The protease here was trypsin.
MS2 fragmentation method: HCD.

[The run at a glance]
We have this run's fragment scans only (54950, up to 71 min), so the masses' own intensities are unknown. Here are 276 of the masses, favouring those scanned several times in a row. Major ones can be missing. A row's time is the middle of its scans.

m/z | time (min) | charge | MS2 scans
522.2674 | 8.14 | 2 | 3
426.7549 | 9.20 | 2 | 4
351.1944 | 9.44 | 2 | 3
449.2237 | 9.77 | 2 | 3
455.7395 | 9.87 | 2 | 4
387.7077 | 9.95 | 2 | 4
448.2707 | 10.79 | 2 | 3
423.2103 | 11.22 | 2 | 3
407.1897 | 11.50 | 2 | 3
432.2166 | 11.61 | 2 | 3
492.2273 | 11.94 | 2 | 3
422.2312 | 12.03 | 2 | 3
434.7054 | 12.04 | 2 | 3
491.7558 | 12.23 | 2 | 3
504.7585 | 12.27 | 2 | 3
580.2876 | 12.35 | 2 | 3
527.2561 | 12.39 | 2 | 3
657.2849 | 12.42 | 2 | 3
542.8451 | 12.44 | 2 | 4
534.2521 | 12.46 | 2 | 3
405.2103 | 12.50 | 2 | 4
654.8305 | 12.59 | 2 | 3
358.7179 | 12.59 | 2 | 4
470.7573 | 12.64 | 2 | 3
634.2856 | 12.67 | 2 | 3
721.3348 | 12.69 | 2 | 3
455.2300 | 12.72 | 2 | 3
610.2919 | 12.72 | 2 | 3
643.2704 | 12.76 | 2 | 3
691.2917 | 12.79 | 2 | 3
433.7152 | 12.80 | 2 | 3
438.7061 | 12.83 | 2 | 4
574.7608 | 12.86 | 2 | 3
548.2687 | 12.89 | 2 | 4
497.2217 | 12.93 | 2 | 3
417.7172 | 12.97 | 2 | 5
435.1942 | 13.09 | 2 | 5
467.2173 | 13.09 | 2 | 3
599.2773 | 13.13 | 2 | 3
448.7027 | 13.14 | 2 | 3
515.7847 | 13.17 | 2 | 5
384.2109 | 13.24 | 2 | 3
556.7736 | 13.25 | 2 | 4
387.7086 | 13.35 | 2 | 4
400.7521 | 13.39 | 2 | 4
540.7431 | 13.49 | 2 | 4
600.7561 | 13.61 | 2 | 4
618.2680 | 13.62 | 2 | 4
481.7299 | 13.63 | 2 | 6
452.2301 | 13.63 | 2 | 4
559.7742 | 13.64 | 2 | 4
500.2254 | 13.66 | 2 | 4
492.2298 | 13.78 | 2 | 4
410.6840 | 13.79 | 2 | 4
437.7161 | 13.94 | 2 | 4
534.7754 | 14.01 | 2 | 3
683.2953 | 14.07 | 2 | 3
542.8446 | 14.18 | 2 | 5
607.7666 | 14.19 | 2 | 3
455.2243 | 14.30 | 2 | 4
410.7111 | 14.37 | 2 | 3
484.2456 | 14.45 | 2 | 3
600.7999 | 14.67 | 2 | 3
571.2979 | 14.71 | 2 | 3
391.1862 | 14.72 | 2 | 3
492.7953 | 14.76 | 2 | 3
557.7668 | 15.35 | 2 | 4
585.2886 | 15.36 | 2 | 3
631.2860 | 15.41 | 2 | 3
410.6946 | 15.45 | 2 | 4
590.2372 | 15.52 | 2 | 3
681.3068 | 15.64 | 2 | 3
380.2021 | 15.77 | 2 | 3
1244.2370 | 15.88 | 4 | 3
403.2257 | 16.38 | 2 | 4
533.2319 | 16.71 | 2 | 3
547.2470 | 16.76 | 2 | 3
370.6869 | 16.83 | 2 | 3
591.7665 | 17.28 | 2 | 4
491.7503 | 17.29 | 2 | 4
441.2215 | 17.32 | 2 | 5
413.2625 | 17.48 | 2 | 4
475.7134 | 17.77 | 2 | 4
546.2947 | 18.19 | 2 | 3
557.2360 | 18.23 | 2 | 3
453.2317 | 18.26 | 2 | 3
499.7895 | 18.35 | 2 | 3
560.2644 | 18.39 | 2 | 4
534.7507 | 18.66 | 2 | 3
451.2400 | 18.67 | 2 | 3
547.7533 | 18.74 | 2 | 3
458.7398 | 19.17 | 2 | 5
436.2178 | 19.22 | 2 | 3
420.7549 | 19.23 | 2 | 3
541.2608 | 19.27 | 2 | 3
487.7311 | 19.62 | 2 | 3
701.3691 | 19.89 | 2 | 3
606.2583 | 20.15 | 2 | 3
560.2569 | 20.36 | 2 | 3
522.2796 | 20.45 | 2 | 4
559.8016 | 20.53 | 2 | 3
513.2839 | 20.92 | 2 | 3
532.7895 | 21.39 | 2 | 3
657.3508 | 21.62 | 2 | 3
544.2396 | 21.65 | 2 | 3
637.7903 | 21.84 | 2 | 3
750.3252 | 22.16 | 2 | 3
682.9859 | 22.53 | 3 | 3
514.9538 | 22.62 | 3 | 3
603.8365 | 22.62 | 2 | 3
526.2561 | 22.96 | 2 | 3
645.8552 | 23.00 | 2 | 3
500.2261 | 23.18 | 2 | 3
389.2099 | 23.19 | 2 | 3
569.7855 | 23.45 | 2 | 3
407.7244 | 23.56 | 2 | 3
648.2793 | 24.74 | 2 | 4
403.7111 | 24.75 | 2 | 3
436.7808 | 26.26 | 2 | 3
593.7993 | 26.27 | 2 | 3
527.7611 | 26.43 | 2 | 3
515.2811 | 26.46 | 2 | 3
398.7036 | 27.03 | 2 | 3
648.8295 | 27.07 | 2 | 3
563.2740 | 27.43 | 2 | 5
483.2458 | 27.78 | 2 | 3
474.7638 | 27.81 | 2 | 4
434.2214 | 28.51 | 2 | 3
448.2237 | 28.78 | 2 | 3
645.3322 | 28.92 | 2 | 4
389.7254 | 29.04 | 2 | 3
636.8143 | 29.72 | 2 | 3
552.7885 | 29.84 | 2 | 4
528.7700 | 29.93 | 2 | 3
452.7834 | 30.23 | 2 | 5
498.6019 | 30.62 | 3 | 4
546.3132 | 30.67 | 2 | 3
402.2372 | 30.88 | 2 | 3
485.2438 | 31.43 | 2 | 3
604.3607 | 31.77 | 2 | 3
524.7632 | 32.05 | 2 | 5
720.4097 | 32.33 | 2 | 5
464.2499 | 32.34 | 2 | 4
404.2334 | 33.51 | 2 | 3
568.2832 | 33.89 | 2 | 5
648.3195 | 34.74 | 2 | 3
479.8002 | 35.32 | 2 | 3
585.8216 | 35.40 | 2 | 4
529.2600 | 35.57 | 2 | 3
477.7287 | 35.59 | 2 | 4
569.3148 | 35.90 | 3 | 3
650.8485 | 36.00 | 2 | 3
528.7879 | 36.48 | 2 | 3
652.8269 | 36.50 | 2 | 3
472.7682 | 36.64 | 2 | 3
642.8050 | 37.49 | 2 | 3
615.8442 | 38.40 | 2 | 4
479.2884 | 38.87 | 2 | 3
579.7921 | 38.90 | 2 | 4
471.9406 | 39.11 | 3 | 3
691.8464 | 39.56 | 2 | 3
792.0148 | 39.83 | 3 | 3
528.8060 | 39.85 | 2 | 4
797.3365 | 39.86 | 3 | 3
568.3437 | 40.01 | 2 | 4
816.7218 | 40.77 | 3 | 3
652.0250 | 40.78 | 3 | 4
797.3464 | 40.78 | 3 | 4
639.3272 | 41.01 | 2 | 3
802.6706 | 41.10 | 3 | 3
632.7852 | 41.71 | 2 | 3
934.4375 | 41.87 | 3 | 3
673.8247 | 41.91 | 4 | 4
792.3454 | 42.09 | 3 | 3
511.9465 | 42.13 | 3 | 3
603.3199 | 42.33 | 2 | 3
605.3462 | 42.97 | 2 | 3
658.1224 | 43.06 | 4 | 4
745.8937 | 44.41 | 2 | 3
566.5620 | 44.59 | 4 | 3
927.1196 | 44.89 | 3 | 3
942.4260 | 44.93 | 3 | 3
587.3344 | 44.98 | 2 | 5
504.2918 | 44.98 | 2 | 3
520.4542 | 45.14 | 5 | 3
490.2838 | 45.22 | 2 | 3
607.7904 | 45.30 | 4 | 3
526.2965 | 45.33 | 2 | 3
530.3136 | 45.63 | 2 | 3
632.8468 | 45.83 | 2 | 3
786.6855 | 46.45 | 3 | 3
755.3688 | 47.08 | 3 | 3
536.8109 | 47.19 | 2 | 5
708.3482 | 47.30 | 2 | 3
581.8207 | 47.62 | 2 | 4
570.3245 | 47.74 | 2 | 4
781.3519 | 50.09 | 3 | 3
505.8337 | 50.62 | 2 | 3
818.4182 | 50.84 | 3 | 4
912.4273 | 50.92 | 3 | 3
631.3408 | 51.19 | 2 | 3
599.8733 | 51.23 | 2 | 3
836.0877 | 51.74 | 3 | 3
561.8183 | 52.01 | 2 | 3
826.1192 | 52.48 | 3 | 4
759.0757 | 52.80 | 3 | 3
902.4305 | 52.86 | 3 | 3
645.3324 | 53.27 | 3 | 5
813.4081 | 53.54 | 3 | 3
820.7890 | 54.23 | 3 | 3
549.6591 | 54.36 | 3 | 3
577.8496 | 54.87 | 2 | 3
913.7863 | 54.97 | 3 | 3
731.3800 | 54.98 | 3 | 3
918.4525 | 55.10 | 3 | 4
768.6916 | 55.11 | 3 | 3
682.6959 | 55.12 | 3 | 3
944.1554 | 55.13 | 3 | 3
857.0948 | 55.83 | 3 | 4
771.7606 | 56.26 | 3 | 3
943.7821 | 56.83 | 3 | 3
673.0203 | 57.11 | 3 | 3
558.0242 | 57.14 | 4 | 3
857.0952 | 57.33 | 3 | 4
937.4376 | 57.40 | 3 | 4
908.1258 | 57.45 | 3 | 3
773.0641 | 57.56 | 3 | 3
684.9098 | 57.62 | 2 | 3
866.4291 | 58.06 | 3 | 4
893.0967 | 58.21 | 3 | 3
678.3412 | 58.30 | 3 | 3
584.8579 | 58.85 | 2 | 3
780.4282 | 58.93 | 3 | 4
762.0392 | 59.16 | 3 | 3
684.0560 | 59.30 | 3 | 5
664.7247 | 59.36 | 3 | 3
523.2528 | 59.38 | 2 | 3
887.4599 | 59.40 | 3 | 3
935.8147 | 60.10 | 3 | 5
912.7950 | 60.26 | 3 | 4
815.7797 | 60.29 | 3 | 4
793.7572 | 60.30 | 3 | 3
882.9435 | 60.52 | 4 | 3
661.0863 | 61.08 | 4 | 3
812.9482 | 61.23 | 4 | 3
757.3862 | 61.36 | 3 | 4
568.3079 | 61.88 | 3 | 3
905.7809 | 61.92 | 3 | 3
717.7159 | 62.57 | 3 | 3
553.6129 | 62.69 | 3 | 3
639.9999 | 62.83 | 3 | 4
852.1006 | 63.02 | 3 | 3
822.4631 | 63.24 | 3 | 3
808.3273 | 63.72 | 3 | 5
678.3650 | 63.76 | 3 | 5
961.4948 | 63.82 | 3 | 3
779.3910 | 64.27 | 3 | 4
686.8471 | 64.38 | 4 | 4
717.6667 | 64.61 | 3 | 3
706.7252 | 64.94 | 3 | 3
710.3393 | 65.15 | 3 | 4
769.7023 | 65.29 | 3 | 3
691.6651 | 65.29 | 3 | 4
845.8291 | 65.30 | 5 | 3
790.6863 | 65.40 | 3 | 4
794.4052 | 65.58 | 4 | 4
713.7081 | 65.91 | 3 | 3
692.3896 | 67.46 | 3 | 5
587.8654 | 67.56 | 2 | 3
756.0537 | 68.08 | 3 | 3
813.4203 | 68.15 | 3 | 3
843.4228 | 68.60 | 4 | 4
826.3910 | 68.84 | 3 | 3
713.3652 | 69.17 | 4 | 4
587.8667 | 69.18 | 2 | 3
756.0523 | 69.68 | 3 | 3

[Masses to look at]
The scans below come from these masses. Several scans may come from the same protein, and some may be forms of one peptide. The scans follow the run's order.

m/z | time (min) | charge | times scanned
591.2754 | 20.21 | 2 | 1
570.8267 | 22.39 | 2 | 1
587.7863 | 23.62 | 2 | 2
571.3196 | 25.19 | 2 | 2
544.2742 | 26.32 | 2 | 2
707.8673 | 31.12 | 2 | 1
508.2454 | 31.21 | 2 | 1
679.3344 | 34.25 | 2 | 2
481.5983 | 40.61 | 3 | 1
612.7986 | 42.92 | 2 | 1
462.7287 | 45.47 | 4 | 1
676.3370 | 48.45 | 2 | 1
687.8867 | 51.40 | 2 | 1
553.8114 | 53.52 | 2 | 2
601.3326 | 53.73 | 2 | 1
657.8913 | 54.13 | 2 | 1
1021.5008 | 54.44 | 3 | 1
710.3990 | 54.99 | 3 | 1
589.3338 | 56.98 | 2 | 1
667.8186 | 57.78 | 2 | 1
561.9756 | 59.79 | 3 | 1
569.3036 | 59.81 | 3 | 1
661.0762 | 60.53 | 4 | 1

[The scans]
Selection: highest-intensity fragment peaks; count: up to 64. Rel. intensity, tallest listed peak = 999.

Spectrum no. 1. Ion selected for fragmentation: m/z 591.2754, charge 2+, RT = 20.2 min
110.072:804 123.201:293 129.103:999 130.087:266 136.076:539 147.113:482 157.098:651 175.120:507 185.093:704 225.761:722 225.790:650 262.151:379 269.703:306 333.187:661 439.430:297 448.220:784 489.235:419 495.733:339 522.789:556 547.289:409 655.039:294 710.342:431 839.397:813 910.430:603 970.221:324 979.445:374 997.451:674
Peaks accounted for:
  136.076 imm(Y)
  157.098 a2
  175.120 y1
  185.093 b2
  262.151 y2
  333.187 y3
  448.220 y4
  547.289 y5
  710.342 y6
  839.397 y7
  910.430 y8
  979.445 y9-H2O
  997.451 y9
Likeliest peptide: SPSAEYVN(+0.98)ASR, probability 98%

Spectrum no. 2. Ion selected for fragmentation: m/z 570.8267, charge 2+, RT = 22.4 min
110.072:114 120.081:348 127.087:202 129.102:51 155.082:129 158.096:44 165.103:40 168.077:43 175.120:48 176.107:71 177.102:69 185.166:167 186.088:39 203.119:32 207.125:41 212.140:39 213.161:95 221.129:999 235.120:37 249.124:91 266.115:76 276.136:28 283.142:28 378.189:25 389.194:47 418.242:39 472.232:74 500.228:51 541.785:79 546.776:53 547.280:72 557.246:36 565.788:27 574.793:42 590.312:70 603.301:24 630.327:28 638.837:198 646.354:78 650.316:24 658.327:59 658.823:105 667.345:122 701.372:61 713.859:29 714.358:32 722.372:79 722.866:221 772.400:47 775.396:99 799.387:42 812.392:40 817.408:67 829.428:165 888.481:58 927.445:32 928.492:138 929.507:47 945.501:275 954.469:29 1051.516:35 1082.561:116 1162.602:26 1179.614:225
Peaks accounted for:
  175.120 y1
  185.166 a2
  213.161 b2
  378.189 y8-NH3++
  701.372 y7
  772.400 y8
  812.392 y9-NH3
  829.428 y9
  928.492 y10
Likeliest peptide: LVVGAGNGAVQR, probability 90%

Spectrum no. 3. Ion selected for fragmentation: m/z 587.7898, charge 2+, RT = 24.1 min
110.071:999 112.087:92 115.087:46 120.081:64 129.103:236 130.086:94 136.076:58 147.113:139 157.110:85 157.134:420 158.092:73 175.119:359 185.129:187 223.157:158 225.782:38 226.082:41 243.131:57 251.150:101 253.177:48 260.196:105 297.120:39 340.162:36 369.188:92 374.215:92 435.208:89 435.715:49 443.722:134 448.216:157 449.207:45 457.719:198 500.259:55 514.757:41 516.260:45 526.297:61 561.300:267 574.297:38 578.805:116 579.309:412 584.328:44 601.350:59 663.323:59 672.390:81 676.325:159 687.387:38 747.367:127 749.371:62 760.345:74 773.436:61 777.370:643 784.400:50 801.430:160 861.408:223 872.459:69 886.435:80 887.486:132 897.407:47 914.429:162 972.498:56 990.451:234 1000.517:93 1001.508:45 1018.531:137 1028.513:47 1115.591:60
Peaks accounted for:
  112.087 imm(R-NH3)
  157.110 y1-H2O
  157.134 a2
  158.092 y1-NH3
  175.119 y1
  185.129 b2
  448.216 y4
  561.300 y5
  676.325 y6
  747.367 y7
  861.408 y8
  990.451 y9
Likeliest peptide: ALENADLGTDR, probability 99%

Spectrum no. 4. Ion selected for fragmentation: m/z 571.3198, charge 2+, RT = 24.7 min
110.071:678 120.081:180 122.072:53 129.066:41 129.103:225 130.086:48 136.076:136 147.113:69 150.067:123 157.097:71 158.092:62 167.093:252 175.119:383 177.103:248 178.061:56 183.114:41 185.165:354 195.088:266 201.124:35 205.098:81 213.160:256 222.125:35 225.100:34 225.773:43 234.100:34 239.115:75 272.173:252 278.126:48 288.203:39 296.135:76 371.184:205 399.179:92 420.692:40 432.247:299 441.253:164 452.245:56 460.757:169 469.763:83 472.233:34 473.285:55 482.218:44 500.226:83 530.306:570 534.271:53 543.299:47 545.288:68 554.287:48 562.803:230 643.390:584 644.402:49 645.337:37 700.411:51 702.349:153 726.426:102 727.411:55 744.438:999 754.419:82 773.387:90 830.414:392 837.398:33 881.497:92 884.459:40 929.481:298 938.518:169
Compared with scan 2, the neutral mass is about 0.99 Da heavier. The peaks in common include scan 2's b2 and y1. Shifted by that mass: that scan's y7 to 702.349, y8 to 773.387, y9 to 830.414, y10 to 929.481.
Peaks accounted for:
  158.092 y1-NH3
  175.119 y1
  185.165 a2
  213.160 b2
  473.285 y4
  530.306 y5
  562.803 prec-NH3++
  645.337 y6
  702.349 y7
  773.387 y8
  830.414 y9
  929.481 y10
Likeliest peptide: LVVGAGN(+0.98)GAVQR, probability 99%

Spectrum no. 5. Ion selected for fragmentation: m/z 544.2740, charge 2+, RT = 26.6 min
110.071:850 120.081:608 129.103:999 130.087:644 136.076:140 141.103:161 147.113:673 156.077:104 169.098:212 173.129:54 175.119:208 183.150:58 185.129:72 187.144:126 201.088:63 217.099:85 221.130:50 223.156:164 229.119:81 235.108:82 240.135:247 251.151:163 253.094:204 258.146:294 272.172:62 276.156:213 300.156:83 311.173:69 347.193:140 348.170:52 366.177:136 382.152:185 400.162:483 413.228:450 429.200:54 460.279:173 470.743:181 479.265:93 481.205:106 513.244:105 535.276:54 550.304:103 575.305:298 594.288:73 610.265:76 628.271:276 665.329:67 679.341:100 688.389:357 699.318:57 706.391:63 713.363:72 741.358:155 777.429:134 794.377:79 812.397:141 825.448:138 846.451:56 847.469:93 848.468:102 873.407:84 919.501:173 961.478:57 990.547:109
Peaks accounted for:
  110.071 imm(H)
  120.081 imm(F)
  129.103 y1-H2O
  130.087 y1-NH3
  147.113 y1
  185.129 internal-LA
  201.088 internal-AE
  223.156 internal-HI-CO
  229.119 internal-ID
  235.108 a2
  251.151 internal-HI
  253.094 internal-DH
  258.146 y2-H2O
  276.156 y2
  300.156 internal-DLA
  347.193 y3
  366.177 internal-DHI
  382.152 b3-H2O
  400.162 b3
  413.228 y7++
  429.200 internal-DLAE
  460.279 y4
  470.743 y8++
  479.265 internal-HIDL
  481.205 internal-DHID
  513.244 b4
  535.276 prec-H2O++
  575.305 y5
  610.265 b5-H2O
  628.271 b5
  688.389 y6
  713.363 a6
  741.358 b6
  812.397 b7
  825.448 y7
Likeliest peptide: FDHIDLAEK, probability 99%

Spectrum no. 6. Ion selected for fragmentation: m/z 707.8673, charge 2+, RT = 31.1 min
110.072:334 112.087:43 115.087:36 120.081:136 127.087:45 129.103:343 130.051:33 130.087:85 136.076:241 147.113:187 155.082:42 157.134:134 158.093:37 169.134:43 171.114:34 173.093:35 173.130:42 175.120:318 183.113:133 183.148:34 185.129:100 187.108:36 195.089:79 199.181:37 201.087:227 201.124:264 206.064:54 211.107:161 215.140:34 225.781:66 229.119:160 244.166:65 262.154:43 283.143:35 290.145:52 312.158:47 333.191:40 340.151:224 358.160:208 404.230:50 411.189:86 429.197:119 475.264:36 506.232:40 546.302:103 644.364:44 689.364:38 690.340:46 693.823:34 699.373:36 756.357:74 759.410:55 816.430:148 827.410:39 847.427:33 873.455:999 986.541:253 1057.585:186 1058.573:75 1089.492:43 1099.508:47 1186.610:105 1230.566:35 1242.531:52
Peaks accounted for:
  112.087 imm(R-NH3)
  157.134 internal-AI-CO
  158.093 y1-NH3
  171.114 internal-IG
  173.093 internal-EA-CO
  175.120 y1
  185.129 internal-AI
  201.087 internal-EA
  201.124 a2
  211.107 b2-H2O
  229.119 b2
  262.154 y2
  333.191 y3
  340.151 b3-H2O
  358.160 b3
  404.230 y4
  411.189 b4-H2O
  429.197 b4
  475.264 y5
  546.302 y6
  759.410 y8
  816.430 y9
  873.455 y10
  986.541 y11
  1057.585 y12
  1186.610 y13
Likeliest peptide: EVEAIGGNVAAAASR, probability 99%

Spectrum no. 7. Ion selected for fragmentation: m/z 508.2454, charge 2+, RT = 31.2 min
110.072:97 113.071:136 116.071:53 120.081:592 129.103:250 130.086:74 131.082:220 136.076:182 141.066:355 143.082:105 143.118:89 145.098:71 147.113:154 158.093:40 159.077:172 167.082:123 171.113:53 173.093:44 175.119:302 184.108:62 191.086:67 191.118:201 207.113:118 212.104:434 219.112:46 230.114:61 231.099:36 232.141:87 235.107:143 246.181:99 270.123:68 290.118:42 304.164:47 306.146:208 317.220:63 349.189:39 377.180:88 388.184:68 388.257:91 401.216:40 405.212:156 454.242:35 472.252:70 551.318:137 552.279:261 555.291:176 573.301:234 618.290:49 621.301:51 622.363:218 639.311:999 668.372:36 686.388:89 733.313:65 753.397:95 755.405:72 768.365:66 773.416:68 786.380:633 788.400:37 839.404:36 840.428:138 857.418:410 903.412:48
Peaks accounted for:
  120.081 imm(F)
  131.082 a2
  141.066 b2-H2O
  145.098 internal-TA-CO
  158.093 y1-NH3
  159.077 b2
  173.093 internal-TA
  175.119 y1
  191.118 internal-AF-CO
  207.113 internal-FS-CO
  212.104 b3-H2O
  219.112 internal-AF
  230.114 b3
  231.099 internal-TE
  235.107 internal-FS
  304.164 y2
  306.146 internal-AFS
  349.189 a4
  377.180 b4
  388.184 y3-NH3
  405.212 y3
  552.279 y4
  621.301 y5-H2O
  639.311 y5
  768.365 y6-H2O
  786.380 y6
  839.404 y7-H2O
  857.418 y7
Likeliest peptide: GTAFSFTER, probability 99%

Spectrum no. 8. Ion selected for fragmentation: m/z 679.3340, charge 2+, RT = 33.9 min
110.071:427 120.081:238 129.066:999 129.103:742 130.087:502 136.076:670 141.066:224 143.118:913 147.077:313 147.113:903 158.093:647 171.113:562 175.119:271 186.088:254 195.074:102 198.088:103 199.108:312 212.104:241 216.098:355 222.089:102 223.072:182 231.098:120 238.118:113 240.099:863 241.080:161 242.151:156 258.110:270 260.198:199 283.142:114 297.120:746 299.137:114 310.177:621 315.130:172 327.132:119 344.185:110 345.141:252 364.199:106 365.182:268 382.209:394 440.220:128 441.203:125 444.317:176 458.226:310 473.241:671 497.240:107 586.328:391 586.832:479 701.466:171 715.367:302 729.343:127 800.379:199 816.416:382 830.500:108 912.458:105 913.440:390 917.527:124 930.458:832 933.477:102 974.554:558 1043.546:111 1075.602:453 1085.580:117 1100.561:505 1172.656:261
Peaks accounted for:
  129.103 y1-H2O
  130.087 y1-NH3
  136.076 imm(Y)
  143.118 internal-GI-CO
  147.113 y1
  158.093 internal-QG-CO
  171.113 internal-GI
  186.088 internal-QG
  198.088 internal-NT-H2O
  216.098 internal-NT
  231.098 internal-TE
  240.099 b2-H2O
  241.080 b2-NH3
  258.110 b2
  297.120 b3-H2O
  310.177 y2
  315.130 b3
  327.132 internal-NTE-H2O
  344.185 internal-TEL
  345.141 internal-NTE
  440.220 internal-LYY
  458.226 internal-INTE
  473.241 y3
  586.328 y4
  715.367 y5
  816.416 y6
  913.440 y7-NH3
  930.458 y7
  1043.546 y8
  1100.561 y9
Likeliest peptide: EQGINTELYYK, probability 99%

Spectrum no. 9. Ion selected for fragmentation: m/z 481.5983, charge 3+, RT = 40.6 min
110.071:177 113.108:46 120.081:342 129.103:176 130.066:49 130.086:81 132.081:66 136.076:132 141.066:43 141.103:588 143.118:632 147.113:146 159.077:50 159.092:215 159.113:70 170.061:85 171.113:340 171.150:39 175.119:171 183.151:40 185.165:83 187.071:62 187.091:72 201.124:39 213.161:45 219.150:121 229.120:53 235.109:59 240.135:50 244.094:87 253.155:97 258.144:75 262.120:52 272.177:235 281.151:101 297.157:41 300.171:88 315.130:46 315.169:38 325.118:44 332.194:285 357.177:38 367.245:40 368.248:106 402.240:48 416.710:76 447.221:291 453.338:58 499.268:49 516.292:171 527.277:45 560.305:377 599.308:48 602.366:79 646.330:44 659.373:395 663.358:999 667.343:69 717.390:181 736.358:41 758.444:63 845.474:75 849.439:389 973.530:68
Peaks accounted for:
  129.103 y1-H2O
  130.086 y1-NH3
  143.118 a2
  147.113 y1
  171.113 b2
  244.094 internal-GEG
  258.144 y2-NH3
  315.130 internal-GEGA
  315.169 y3-NH3
  332.194 y3
  357.177 internal-LGEG
  447.221 y4
  560.305 y5
  659.373 y6
  667.343 b8-H2O
  758.444 y7
  845.474 y8
  973.530 y10
Likeliest peptide: AVLGEGASVVLDGQK, probability 99%

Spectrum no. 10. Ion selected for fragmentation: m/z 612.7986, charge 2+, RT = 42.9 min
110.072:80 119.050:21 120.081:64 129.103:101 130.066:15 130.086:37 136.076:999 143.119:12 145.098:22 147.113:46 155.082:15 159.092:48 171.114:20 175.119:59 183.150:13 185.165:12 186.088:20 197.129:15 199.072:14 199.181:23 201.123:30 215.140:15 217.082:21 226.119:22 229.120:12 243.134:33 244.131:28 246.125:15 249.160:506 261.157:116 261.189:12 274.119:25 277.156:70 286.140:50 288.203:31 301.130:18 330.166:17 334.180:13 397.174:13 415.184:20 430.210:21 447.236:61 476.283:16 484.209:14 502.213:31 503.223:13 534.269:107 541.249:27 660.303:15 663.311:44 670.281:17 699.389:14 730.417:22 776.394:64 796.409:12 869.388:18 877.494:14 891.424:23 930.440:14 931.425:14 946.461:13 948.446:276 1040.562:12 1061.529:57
Peaks accounted for:
  129.103 y1-H2O
  130.086 y1-NH3
  136.076 imm(Y)
  143.119 internal-LG-CO
  147.113 y1
  159.092 imm(W)
  171.114 internal-LG
  199.072 internal-ES-H2O
  201.123 internal-DL-CO
  215.140 internal-LE-CO
  217.082 internal-ES
  229.120 internal-DL
  243.134 internal-LE
  244.131 y2-NH3
  246.125 internal-SW-CO
  249.160 a2
  261.157 y2
  274.119 internal-SW
  277.156 b2
  286.140 internal-LGD
  301.130 internal-WN
  330.166 internal-LES
  334.180 b3
  415.184 internal-GDLE
  430.210 y3-NH3
  447.236 y3
  534.269 y4
  663.311 y5
  776.394 y6
  891.424 y7
  930.440 y8-H2O
  931.425 y8-NH3
  948.446 y8
  1061.529 y9
Likeliest peptide: YLGDLESWNK, probability 99%

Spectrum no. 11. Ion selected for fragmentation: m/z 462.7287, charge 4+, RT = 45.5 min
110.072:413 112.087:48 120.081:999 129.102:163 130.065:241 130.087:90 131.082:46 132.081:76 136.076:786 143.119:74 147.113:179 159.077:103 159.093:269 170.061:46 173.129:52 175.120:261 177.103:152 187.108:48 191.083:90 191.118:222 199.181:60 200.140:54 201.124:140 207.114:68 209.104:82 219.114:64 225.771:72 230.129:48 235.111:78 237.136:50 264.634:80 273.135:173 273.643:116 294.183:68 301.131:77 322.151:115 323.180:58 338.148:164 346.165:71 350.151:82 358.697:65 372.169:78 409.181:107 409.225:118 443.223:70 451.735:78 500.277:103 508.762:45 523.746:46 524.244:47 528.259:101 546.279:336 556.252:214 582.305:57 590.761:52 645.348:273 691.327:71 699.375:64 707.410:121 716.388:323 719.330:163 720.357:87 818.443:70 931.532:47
Peaks accounted for:
  110.072 imm(H)
  112.087 imm(R-NH3)
  120.081 imm(F)
  136.076 imm(Y)
  159.093 imm(W)
  175.120 y1
  191.118 internal-AF-CO
  209.104 internal-HA
  219.114 internal-AF
  237.136 internal-VH
  264.634 y4-H2O++
  273.135 internal-NW-CO
  273.643 y4++
  301.131 internal-NW
  323.180 y5++
  338.148 b3
  358.697 y6++
  372.169 internal-NWA
  409.181 b4
  409.225 y3
  443.223 y7-NH3++
  451.735 y7++
  508.762 y8++
  528.259 a5
  546.279 y4
  556.252 b5
  645.348 y5
  716.388 y6
  720.357 b12++
Likeliest peptide: AEHAFYLNWAVHSFR, probability 99%

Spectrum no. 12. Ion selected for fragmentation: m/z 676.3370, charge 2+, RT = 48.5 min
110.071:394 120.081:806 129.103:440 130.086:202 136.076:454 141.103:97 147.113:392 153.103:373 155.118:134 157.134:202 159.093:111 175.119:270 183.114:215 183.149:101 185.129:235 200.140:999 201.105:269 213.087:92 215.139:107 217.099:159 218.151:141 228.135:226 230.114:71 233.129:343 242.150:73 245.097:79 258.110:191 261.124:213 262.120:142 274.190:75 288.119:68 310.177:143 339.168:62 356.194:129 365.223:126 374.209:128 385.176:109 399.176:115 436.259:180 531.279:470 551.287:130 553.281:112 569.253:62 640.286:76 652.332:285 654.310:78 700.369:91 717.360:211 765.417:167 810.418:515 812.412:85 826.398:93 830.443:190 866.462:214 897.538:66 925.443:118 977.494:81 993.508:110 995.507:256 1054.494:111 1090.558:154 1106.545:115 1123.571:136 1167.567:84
Peaks accounted for:
  120.081 imm(F)
  129.103 y1-H2O
  130.086 y1-NH3
  136.076 imm(Y)
  147.113 y1
  159.093 imm(W)
  262.120 b2
  288.119 internal-TGE
  374.209 internal-PYL
  385.176 internal-PTGE
  531.279 y5
  717.360 y6
  830.443 y7
  993.508 y8
  1090.558 y9
Likeliest peptide: FNPYLWPTGEK, probability 99%
Apparently also in the isolation window: NLQETLTDAFAK [z=2] - y2 218.151, b2 228.135, b3 356.194, y4 436.259, y5 551.287, y6 652.332, y7 765.417, y8 866.462, y9 995.507, y10 1123.571

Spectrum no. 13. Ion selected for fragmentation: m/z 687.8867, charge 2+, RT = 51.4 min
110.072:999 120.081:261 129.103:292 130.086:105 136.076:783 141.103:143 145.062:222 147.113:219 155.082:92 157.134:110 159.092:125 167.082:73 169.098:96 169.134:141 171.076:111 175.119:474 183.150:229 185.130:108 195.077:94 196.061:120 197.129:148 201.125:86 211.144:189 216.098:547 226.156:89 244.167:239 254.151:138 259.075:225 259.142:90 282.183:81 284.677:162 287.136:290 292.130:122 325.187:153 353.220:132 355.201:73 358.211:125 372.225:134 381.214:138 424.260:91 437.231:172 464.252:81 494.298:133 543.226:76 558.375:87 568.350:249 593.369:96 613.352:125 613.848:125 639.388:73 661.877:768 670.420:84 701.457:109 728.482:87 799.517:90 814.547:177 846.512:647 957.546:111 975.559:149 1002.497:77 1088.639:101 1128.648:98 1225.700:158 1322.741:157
Peaks accounted for:
  120.081 imm(F)
  129.103 y1-H2O
  130.086 y1-NH3
  145.062 b2
  147.113 y1
  216.098 b3
  254.151 internal-PGV
  259.142 a4
  287.136 b4
  353.220 internal-PGVV
  381.214 y3
  494.298 y4
  593.369 y5
  846.512 y8
  957.546 y9-H2O
  975.559 y9
  1088.639 y10
Likeliest peptide: SGAALEPGVVLSFK, probability 99%
Apparently also in the isolation window: LGYGAYIPPAEEAAVAALKR [z=3] - y1 175.119, y5 558.375, y7 728.482, y8 799.517, y11 1128.648, y12 1225.700, y13 1322.741

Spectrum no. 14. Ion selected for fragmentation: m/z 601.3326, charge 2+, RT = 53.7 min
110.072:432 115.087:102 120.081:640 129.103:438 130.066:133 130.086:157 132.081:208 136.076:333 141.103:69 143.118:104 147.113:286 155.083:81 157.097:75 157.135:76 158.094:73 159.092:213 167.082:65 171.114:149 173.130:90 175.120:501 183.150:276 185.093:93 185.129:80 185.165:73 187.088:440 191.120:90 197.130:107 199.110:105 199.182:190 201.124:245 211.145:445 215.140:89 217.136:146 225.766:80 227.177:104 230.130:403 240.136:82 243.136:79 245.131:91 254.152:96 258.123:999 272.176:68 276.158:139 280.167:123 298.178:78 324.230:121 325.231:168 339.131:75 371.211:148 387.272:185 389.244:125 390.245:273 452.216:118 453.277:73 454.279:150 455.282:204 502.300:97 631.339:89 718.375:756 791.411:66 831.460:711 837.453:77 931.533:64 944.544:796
Peaks accounted for:
  158.094 y1-NH3
  159.092 imm(W)
  175.120 y1
  230.130 a2
  258.123 b2
  371.211 b3
  387.272 y3
  502.300 y4
  631.339 y5
  718.375 y6
  831.460 y7
  944.544 y8
Likeliest peptide: AWLISEDLVR, probability 99%

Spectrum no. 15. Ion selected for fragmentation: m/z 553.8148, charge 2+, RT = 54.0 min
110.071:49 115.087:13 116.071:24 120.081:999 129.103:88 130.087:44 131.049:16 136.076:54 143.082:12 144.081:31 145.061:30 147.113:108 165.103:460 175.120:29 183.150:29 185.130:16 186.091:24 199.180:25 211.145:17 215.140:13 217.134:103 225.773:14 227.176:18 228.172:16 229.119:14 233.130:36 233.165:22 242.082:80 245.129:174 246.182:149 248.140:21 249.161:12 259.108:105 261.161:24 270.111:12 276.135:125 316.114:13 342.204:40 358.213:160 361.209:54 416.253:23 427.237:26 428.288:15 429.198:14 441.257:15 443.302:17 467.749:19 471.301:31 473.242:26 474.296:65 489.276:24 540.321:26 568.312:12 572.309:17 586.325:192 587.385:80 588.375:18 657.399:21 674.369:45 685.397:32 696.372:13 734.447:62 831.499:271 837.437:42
Peaks accounted for:
  120.081 imm(F)
  129.103 y1-H2O
  130.087 y1-NH3
  147.113 y1
  199.180 internal-LL-CO
  217.134 internal-PF-CO
  227.176 internal-LL
  228.172 y2-H2O
  229.119 internal-LD
  233.165 internal-FL-CO
  245.129 internal-PF
  246.182 y2
  248.140 a2
  259.108 b2-NH3
  261.161 internal-FL
  276.135 b2
  342.204 internal-LLD
  358.213 internal-PFL
  361.209 y3
  416.253 y7++
  471.301 internal-PFLL
  474.296 y4
  489.276 internal-FLLD
  586.325 internal-PFLLD
  685.397 internal-PFLLDV
  734.447 y6
  831.499 y7
Likeliest peptide: FQPFLLDVK, probability 99%

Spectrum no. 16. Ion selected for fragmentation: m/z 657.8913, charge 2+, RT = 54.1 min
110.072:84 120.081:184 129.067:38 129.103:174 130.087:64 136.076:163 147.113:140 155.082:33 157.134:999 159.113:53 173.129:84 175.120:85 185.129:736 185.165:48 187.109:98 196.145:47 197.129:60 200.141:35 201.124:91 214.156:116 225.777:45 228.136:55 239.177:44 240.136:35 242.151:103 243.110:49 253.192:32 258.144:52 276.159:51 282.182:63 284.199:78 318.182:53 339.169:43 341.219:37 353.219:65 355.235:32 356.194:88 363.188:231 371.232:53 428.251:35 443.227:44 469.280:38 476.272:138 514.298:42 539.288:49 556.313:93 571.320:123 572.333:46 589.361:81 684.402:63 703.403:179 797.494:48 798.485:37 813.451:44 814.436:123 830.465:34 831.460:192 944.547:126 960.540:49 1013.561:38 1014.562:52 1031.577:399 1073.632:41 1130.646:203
Peaks accounted for:
  129.103 y1-H2O
  130.087 y1-NH3
  147.113 y1
  157.134 a2
  159.113 internal-VS-CO
  173.129 internal-SL-CO
  185.129 b2
  187.109 internal-VS
  200.141 internal-NL-CO
  201.124 internal-SL
  214.156 internal-LQ-CO
  228.136 internal-NL
  242.151 internal-LQ
  243.110 internal-QN
  258.144 y2-H2O
  276.159 y2
  284.199 b3
  341.219 internal-NLL
  353.219 b4-H2O
  356.194 internal-LQN
  363.188 y3
  371.232 b4
  428.251 internal-VSLQ
  443.227 internal-SLQN
  469.280 internal-LQNL
  476.272 y4
  572.333 y5-NH3
  589.361 y5
  703.403 y6
  813.451 y7-H2O
  814.436 y7-NH3
  831.460 y7
  944.547 y8
  1013.561 y9-H2O
  1014.562 y9-NH3
  1031.577 y9
  1130.646 y10
Likeliest peptide: AIVSLQNLLSEK, probability 45% or AIVSLQNLISEK, probability 45%
I/L variants: identical fragment masses.

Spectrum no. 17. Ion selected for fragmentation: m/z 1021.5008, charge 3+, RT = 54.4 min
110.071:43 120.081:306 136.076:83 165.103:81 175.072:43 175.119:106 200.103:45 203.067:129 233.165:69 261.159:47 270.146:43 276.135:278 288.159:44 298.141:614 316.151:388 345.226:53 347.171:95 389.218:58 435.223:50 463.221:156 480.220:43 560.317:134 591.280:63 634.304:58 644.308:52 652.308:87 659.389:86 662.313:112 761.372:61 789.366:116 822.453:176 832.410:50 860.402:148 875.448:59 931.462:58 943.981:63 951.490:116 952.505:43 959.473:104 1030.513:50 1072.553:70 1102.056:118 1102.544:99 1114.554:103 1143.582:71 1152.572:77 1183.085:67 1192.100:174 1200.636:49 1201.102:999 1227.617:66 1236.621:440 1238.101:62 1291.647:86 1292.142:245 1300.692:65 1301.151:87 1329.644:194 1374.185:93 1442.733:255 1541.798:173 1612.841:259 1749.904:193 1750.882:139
Peaks accounted for:
  110.071 imm(H)
  120.081 imm(F)
  136.076 imm(Y)
  175.072 a2
  175.119 y1
  200.103 internal-QA
  203.067 b2
  233.165 internal-LF-CO
  261.159 internal-LF
  270.146 internal-APT
  276.135 internal-FQ
  288.159 a3
  298.141 b3-H2O
  316.151 b3
  345.226 y3
  347.171 internal-FQA
  389.218 internal-LFQ
  435.223 a4
  463.221 b4
  560.317 y5
  591.280 b5
  644.308 b6-H2O
  659.389 y6
  662.313 b6
  822.453 y7
  875.448 y15++
  931.462 b18++
  943.981 y16++
  951.490 y8
  1102.056 y20++
  1114.554 y9
  1143.582 y21-H2O++
  1152.572 y21++
  1192.100 y22-H2O++
  1201.102 y22++
  1227.617 y23-H2O++
  1236.621 y23++
  1291.647 y24-H2O++
  1292.142 y24-NH3++
  1329.644 y11
  1374.185 y25++
  1442.733 y12
  1541.798 y13
  1612.841 y14
  1749.904 y15
Likeliest peptide: DSLFQAPTGTGTHHAVLQSYEYVSQGLR, probability 99%

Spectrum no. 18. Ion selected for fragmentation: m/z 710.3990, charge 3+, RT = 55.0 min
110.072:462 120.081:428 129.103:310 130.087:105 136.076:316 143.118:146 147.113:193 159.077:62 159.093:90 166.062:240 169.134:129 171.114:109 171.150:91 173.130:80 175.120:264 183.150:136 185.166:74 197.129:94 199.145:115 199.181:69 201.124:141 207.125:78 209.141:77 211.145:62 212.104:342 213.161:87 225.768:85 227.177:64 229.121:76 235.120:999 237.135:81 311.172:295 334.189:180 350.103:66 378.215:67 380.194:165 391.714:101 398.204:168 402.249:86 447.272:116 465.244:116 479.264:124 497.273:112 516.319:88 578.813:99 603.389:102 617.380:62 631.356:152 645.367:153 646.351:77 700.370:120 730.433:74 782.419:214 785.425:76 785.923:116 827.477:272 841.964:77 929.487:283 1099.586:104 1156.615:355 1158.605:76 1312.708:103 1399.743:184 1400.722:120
Peaks accounted for:
  110.072 imm(H)
  120.081 imm(F)
  143.118 internal-LG-CO
  171.114 internal-LG
  173.130 internal-LS-CO
  175.120 y1
  185.166 internal-VL-CO
  199.181 internal-LL-CO
  201.124 internal-LS
  207.125 a2
  209.141 internal-HV-CO
  213.161 internal-VL
  227.177 internal-LL
  229.121 internal-EV
  235.120 b2
  237.135 internal-HV
  334.189 b3
  391.714 y6++
  447.272 b4
  465.244 y7++
  516.319 y4
  578.813 y10++
  617.380 b6
  645.367 y5
  700.370 y13++
  782.419 y6
  785.425 y15++
  785.923 y15++ isotope
  841.964 y16++
  929.487 y7
  1099.586 y9
  1156.615 y10
  1312.708 y12
  1399.743 y13
Likeliest peptide: PHVLLGLSGVGGIFHEEVLR, probability 99%

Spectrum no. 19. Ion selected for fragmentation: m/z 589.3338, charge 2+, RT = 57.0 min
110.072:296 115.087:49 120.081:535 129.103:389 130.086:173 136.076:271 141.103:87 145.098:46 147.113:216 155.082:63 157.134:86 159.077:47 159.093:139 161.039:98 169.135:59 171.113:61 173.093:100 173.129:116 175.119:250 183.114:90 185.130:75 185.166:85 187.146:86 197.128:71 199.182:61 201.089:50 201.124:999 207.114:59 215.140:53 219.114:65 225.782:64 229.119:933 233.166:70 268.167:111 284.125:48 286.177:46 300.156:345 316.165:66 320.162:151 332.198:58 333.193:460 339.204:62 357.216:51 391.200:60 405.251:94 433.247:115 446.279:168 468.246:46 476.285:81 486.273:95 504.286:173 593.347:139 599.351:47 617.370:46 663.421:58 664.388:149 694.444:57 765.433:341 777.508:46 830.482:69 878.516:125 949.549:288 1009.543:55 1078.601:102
Peaks accounted for:
  120.081 imm(F)
  129.103 y1-H2O
  130.086 y1-NH3
  145.098 internal-TA-CO
  147.113 y1
  155.082 internal-TA-H2O
  157.134 internal-AL-CO
  159.093 imm(W)
  173.093 internal-TA
  185.130 internal-AL
  187.146 internal-LT-CO
  197.128 internal-LT-H2O
  201.089 internal-EA
  201.124 a2
  215.140 internal-LT
  219.114 internal-AF
  229.119 b2
  268.167 internal-ALT-H2O
  286.177 internal-ALT
  300.156 b3
  316.165 y2-NH3
  320.162 internal-TAF
  332.198 internal-AFI
  333.193 y2
  357.216 internal-ALTA
  433.247 internal-LTAF
  446.279 y3
  593.347 y4
  664.388 y5
  765.433 y6
  878.516 y7
  949.549 y8
  1078.601 y9
Likeliest peptide: VEALTAFIWK, probability 99%

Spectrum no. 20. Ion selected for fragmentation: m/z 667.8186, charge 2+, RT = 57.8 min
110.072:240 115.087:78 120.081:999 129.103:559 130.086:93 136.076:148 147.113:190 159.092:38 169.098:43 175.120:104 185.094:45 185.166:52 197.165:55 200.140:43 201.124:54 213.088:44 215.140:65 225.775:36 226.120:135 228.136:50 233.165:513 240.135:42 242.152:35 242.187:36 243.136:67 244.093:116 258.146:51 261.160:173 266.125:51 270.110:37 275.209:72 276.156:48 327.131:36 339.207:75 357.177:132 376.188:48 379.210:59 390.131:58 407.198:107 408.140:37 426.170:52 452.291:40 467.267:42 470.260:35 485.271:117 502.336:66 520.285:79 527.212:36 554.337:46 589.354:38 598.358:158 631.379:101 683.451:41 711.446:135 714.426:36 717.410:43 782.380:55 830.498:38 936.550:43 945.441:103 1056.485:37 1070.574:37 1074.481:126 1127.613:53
Peaks accounted for:
  120.081 imm(F)
  129.103 y1-H2O
  130.086 y1-NH3
  136.076 imm(Y)
  147.113 y1
  215.140 internal-LE-CO
  233.165 a2
  243.136 internal-LE
  258.146 y2-H2O
  261.160 b2
  276.156 y2
  376.188 internal-DFL
  390.131 internal-EYD-H2O
  407.198 y3
  408.140 internal-EYD
  426.170 internal-YDF
  520.285 y4
  782.380 y6
  945.441 y7
  1056.485 y8-H2O
  1074.481 y8
Likeliest peptide: FLEYDFLMEK, probability 99%

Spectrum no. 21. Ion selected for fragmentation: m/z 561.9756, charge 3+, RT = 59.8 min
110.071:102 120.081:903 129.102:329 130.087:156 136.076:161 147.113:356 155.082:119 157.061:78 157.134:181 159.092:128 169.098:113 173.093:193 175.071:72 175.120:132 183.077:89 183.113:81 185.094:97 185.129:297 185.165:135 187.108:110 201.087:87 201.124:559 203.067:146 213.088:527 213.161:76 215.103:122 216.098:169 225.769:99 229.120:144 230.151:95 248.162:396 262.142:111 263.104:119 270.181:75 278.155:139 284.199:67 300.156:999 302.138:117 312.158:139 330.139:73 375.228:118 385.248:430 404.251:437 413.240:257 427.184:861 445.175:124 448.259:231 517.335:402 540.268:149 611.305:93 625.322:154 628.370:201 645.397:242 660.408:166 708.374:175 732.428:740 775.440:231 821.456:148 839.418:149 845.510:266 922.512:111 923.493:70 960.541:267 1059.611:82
Peaks accounted for:
  129.102 y1-H2O
  130.087 y1-NH3
  147.113 y1
  157.134 a2
  185.129 b2
  230.151 y2-H2O
  248.162 y2
  270.181 internal-LGV
  300.156 b3
  312.158 internal-PDV
  385.248 a4
  404.251 y4
  413.240 b4
  427.184 internal-PDVD
  517.335 y5
  540.268 internal-PDVDL
  625.322 b6
  628.370 y6-NH3
  645.397 y6
  732.428 y7
  839.418 b8
  845.510 y8
  960.541 y9
  1059.611 y10
Likeliest peptide: IADIPDVDLSQLGVTK, probability 99%

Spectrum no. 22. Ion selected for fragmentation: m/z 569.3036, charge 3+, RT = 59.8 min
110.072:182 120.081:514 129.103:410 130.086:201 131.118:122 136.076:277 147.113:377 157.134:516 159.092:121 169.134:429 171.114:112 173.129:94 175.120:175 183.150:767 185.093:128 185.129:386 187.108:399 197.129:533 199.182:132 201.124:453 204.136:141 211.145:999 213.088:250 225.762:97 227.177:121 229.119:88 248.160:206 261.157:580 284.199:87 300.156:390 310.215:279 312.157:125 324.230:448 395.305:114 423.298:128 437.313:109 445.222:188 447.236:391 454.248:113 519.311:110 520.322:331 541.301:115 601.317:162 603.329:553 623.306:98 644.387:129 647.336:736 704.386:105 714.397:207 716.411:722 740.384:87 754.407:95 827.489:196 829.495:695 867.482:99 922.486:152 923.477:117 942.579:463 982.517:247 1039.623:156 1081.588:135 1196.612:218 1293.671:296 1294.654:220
Peaks accounted for: no ion series assigned
Likeliest peptide: no reliable match

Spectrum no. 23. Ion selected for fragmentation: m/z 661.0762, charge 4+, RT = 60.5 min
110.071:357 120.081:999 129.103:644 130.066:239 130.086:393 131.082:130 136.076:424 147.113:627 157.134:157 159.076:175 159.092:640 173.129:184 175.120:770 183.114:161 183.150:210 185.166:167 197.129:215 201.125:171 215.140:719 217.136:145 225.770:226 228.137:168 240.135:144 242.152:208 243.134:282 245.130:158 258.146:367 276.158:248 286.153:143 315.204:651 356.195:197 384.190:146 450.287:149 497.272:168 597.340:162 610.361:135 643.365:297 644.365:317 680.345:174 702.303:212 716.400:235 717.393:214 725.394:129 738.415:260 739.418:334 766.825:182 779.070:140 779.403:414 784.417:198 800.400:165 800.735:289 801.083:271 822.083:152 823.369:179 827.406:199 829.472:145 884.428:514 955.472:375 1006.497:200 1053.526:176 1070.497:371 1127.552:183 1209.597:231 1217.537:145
Peaks accounted for:
  120.081 imm(F)
  175.120 y1
  217.136 y3-NH3++
  228.137 b2
  240.135 internal-GLS-H2O
  242.152 internal-AGL
  258.146 internal-GLS
  356.195 b3
  450.287 y3
  597.340 b5
  680.345 y5
  702.303 y12++
  725.394 b7
  766.825 y13++
  823.369 y14++
  827.406 y6
  884.428 y7
  955.472 y8
  1070.497 y9
  1217.537 y10
Likeliest peptide: LNQLQAGLSALEDAM(+15.99)DAGFDDFKR, probability 90%

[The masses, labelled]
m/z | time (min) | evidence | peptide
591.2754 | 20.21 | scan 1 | SPSAEYVN(+0.98)ASR
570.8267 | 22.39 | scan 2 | LVVGAGNGAVQR
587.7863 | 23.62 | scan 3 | ALENADLGTDR
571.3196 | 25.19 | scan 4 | LVVGAGN(+0.98)GAVQR
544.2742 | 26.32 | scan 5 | FDHIDLAEK
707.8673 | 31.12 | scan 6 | EVEAIGGNVAAAASR
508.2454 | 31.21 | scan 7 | GTAFSFTER
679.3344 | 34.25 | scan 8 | EQGINTELYYK
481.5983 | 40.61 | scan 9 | AVLGEGASVVLDGQK
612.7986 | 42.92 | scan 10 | YLGDLESWNK
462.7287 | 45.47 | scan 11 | AEHAFYLNWAVHSFR
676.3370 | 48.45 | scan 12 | FNPYLWPTGEK
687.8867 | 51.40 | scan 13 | SGAALEPGVVLSFK
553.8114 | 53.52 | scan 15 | FQPFLLDVK
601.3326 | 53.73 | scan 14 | AWLISEDLVR
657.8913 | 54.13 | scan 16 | AIVSLQNLLSEK (I or L uncertain)
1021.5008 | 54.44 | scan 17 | DSLFQAPTGTGTHHAVLQSYEYVSQGLR
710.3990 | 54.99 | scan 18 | PHVLLGLSGVGGIFHEEVLR
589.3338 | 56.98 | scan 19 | VEALTAFIWK
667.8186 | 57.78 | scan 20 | FLEYDFLMEK
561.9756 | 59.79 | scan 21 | IADIPDVDLSQLGVTK
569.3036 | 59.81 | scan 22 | no label
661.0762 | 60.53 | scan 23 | LNQLQAGLSALEDAM(+15.99)DAGFDDFKR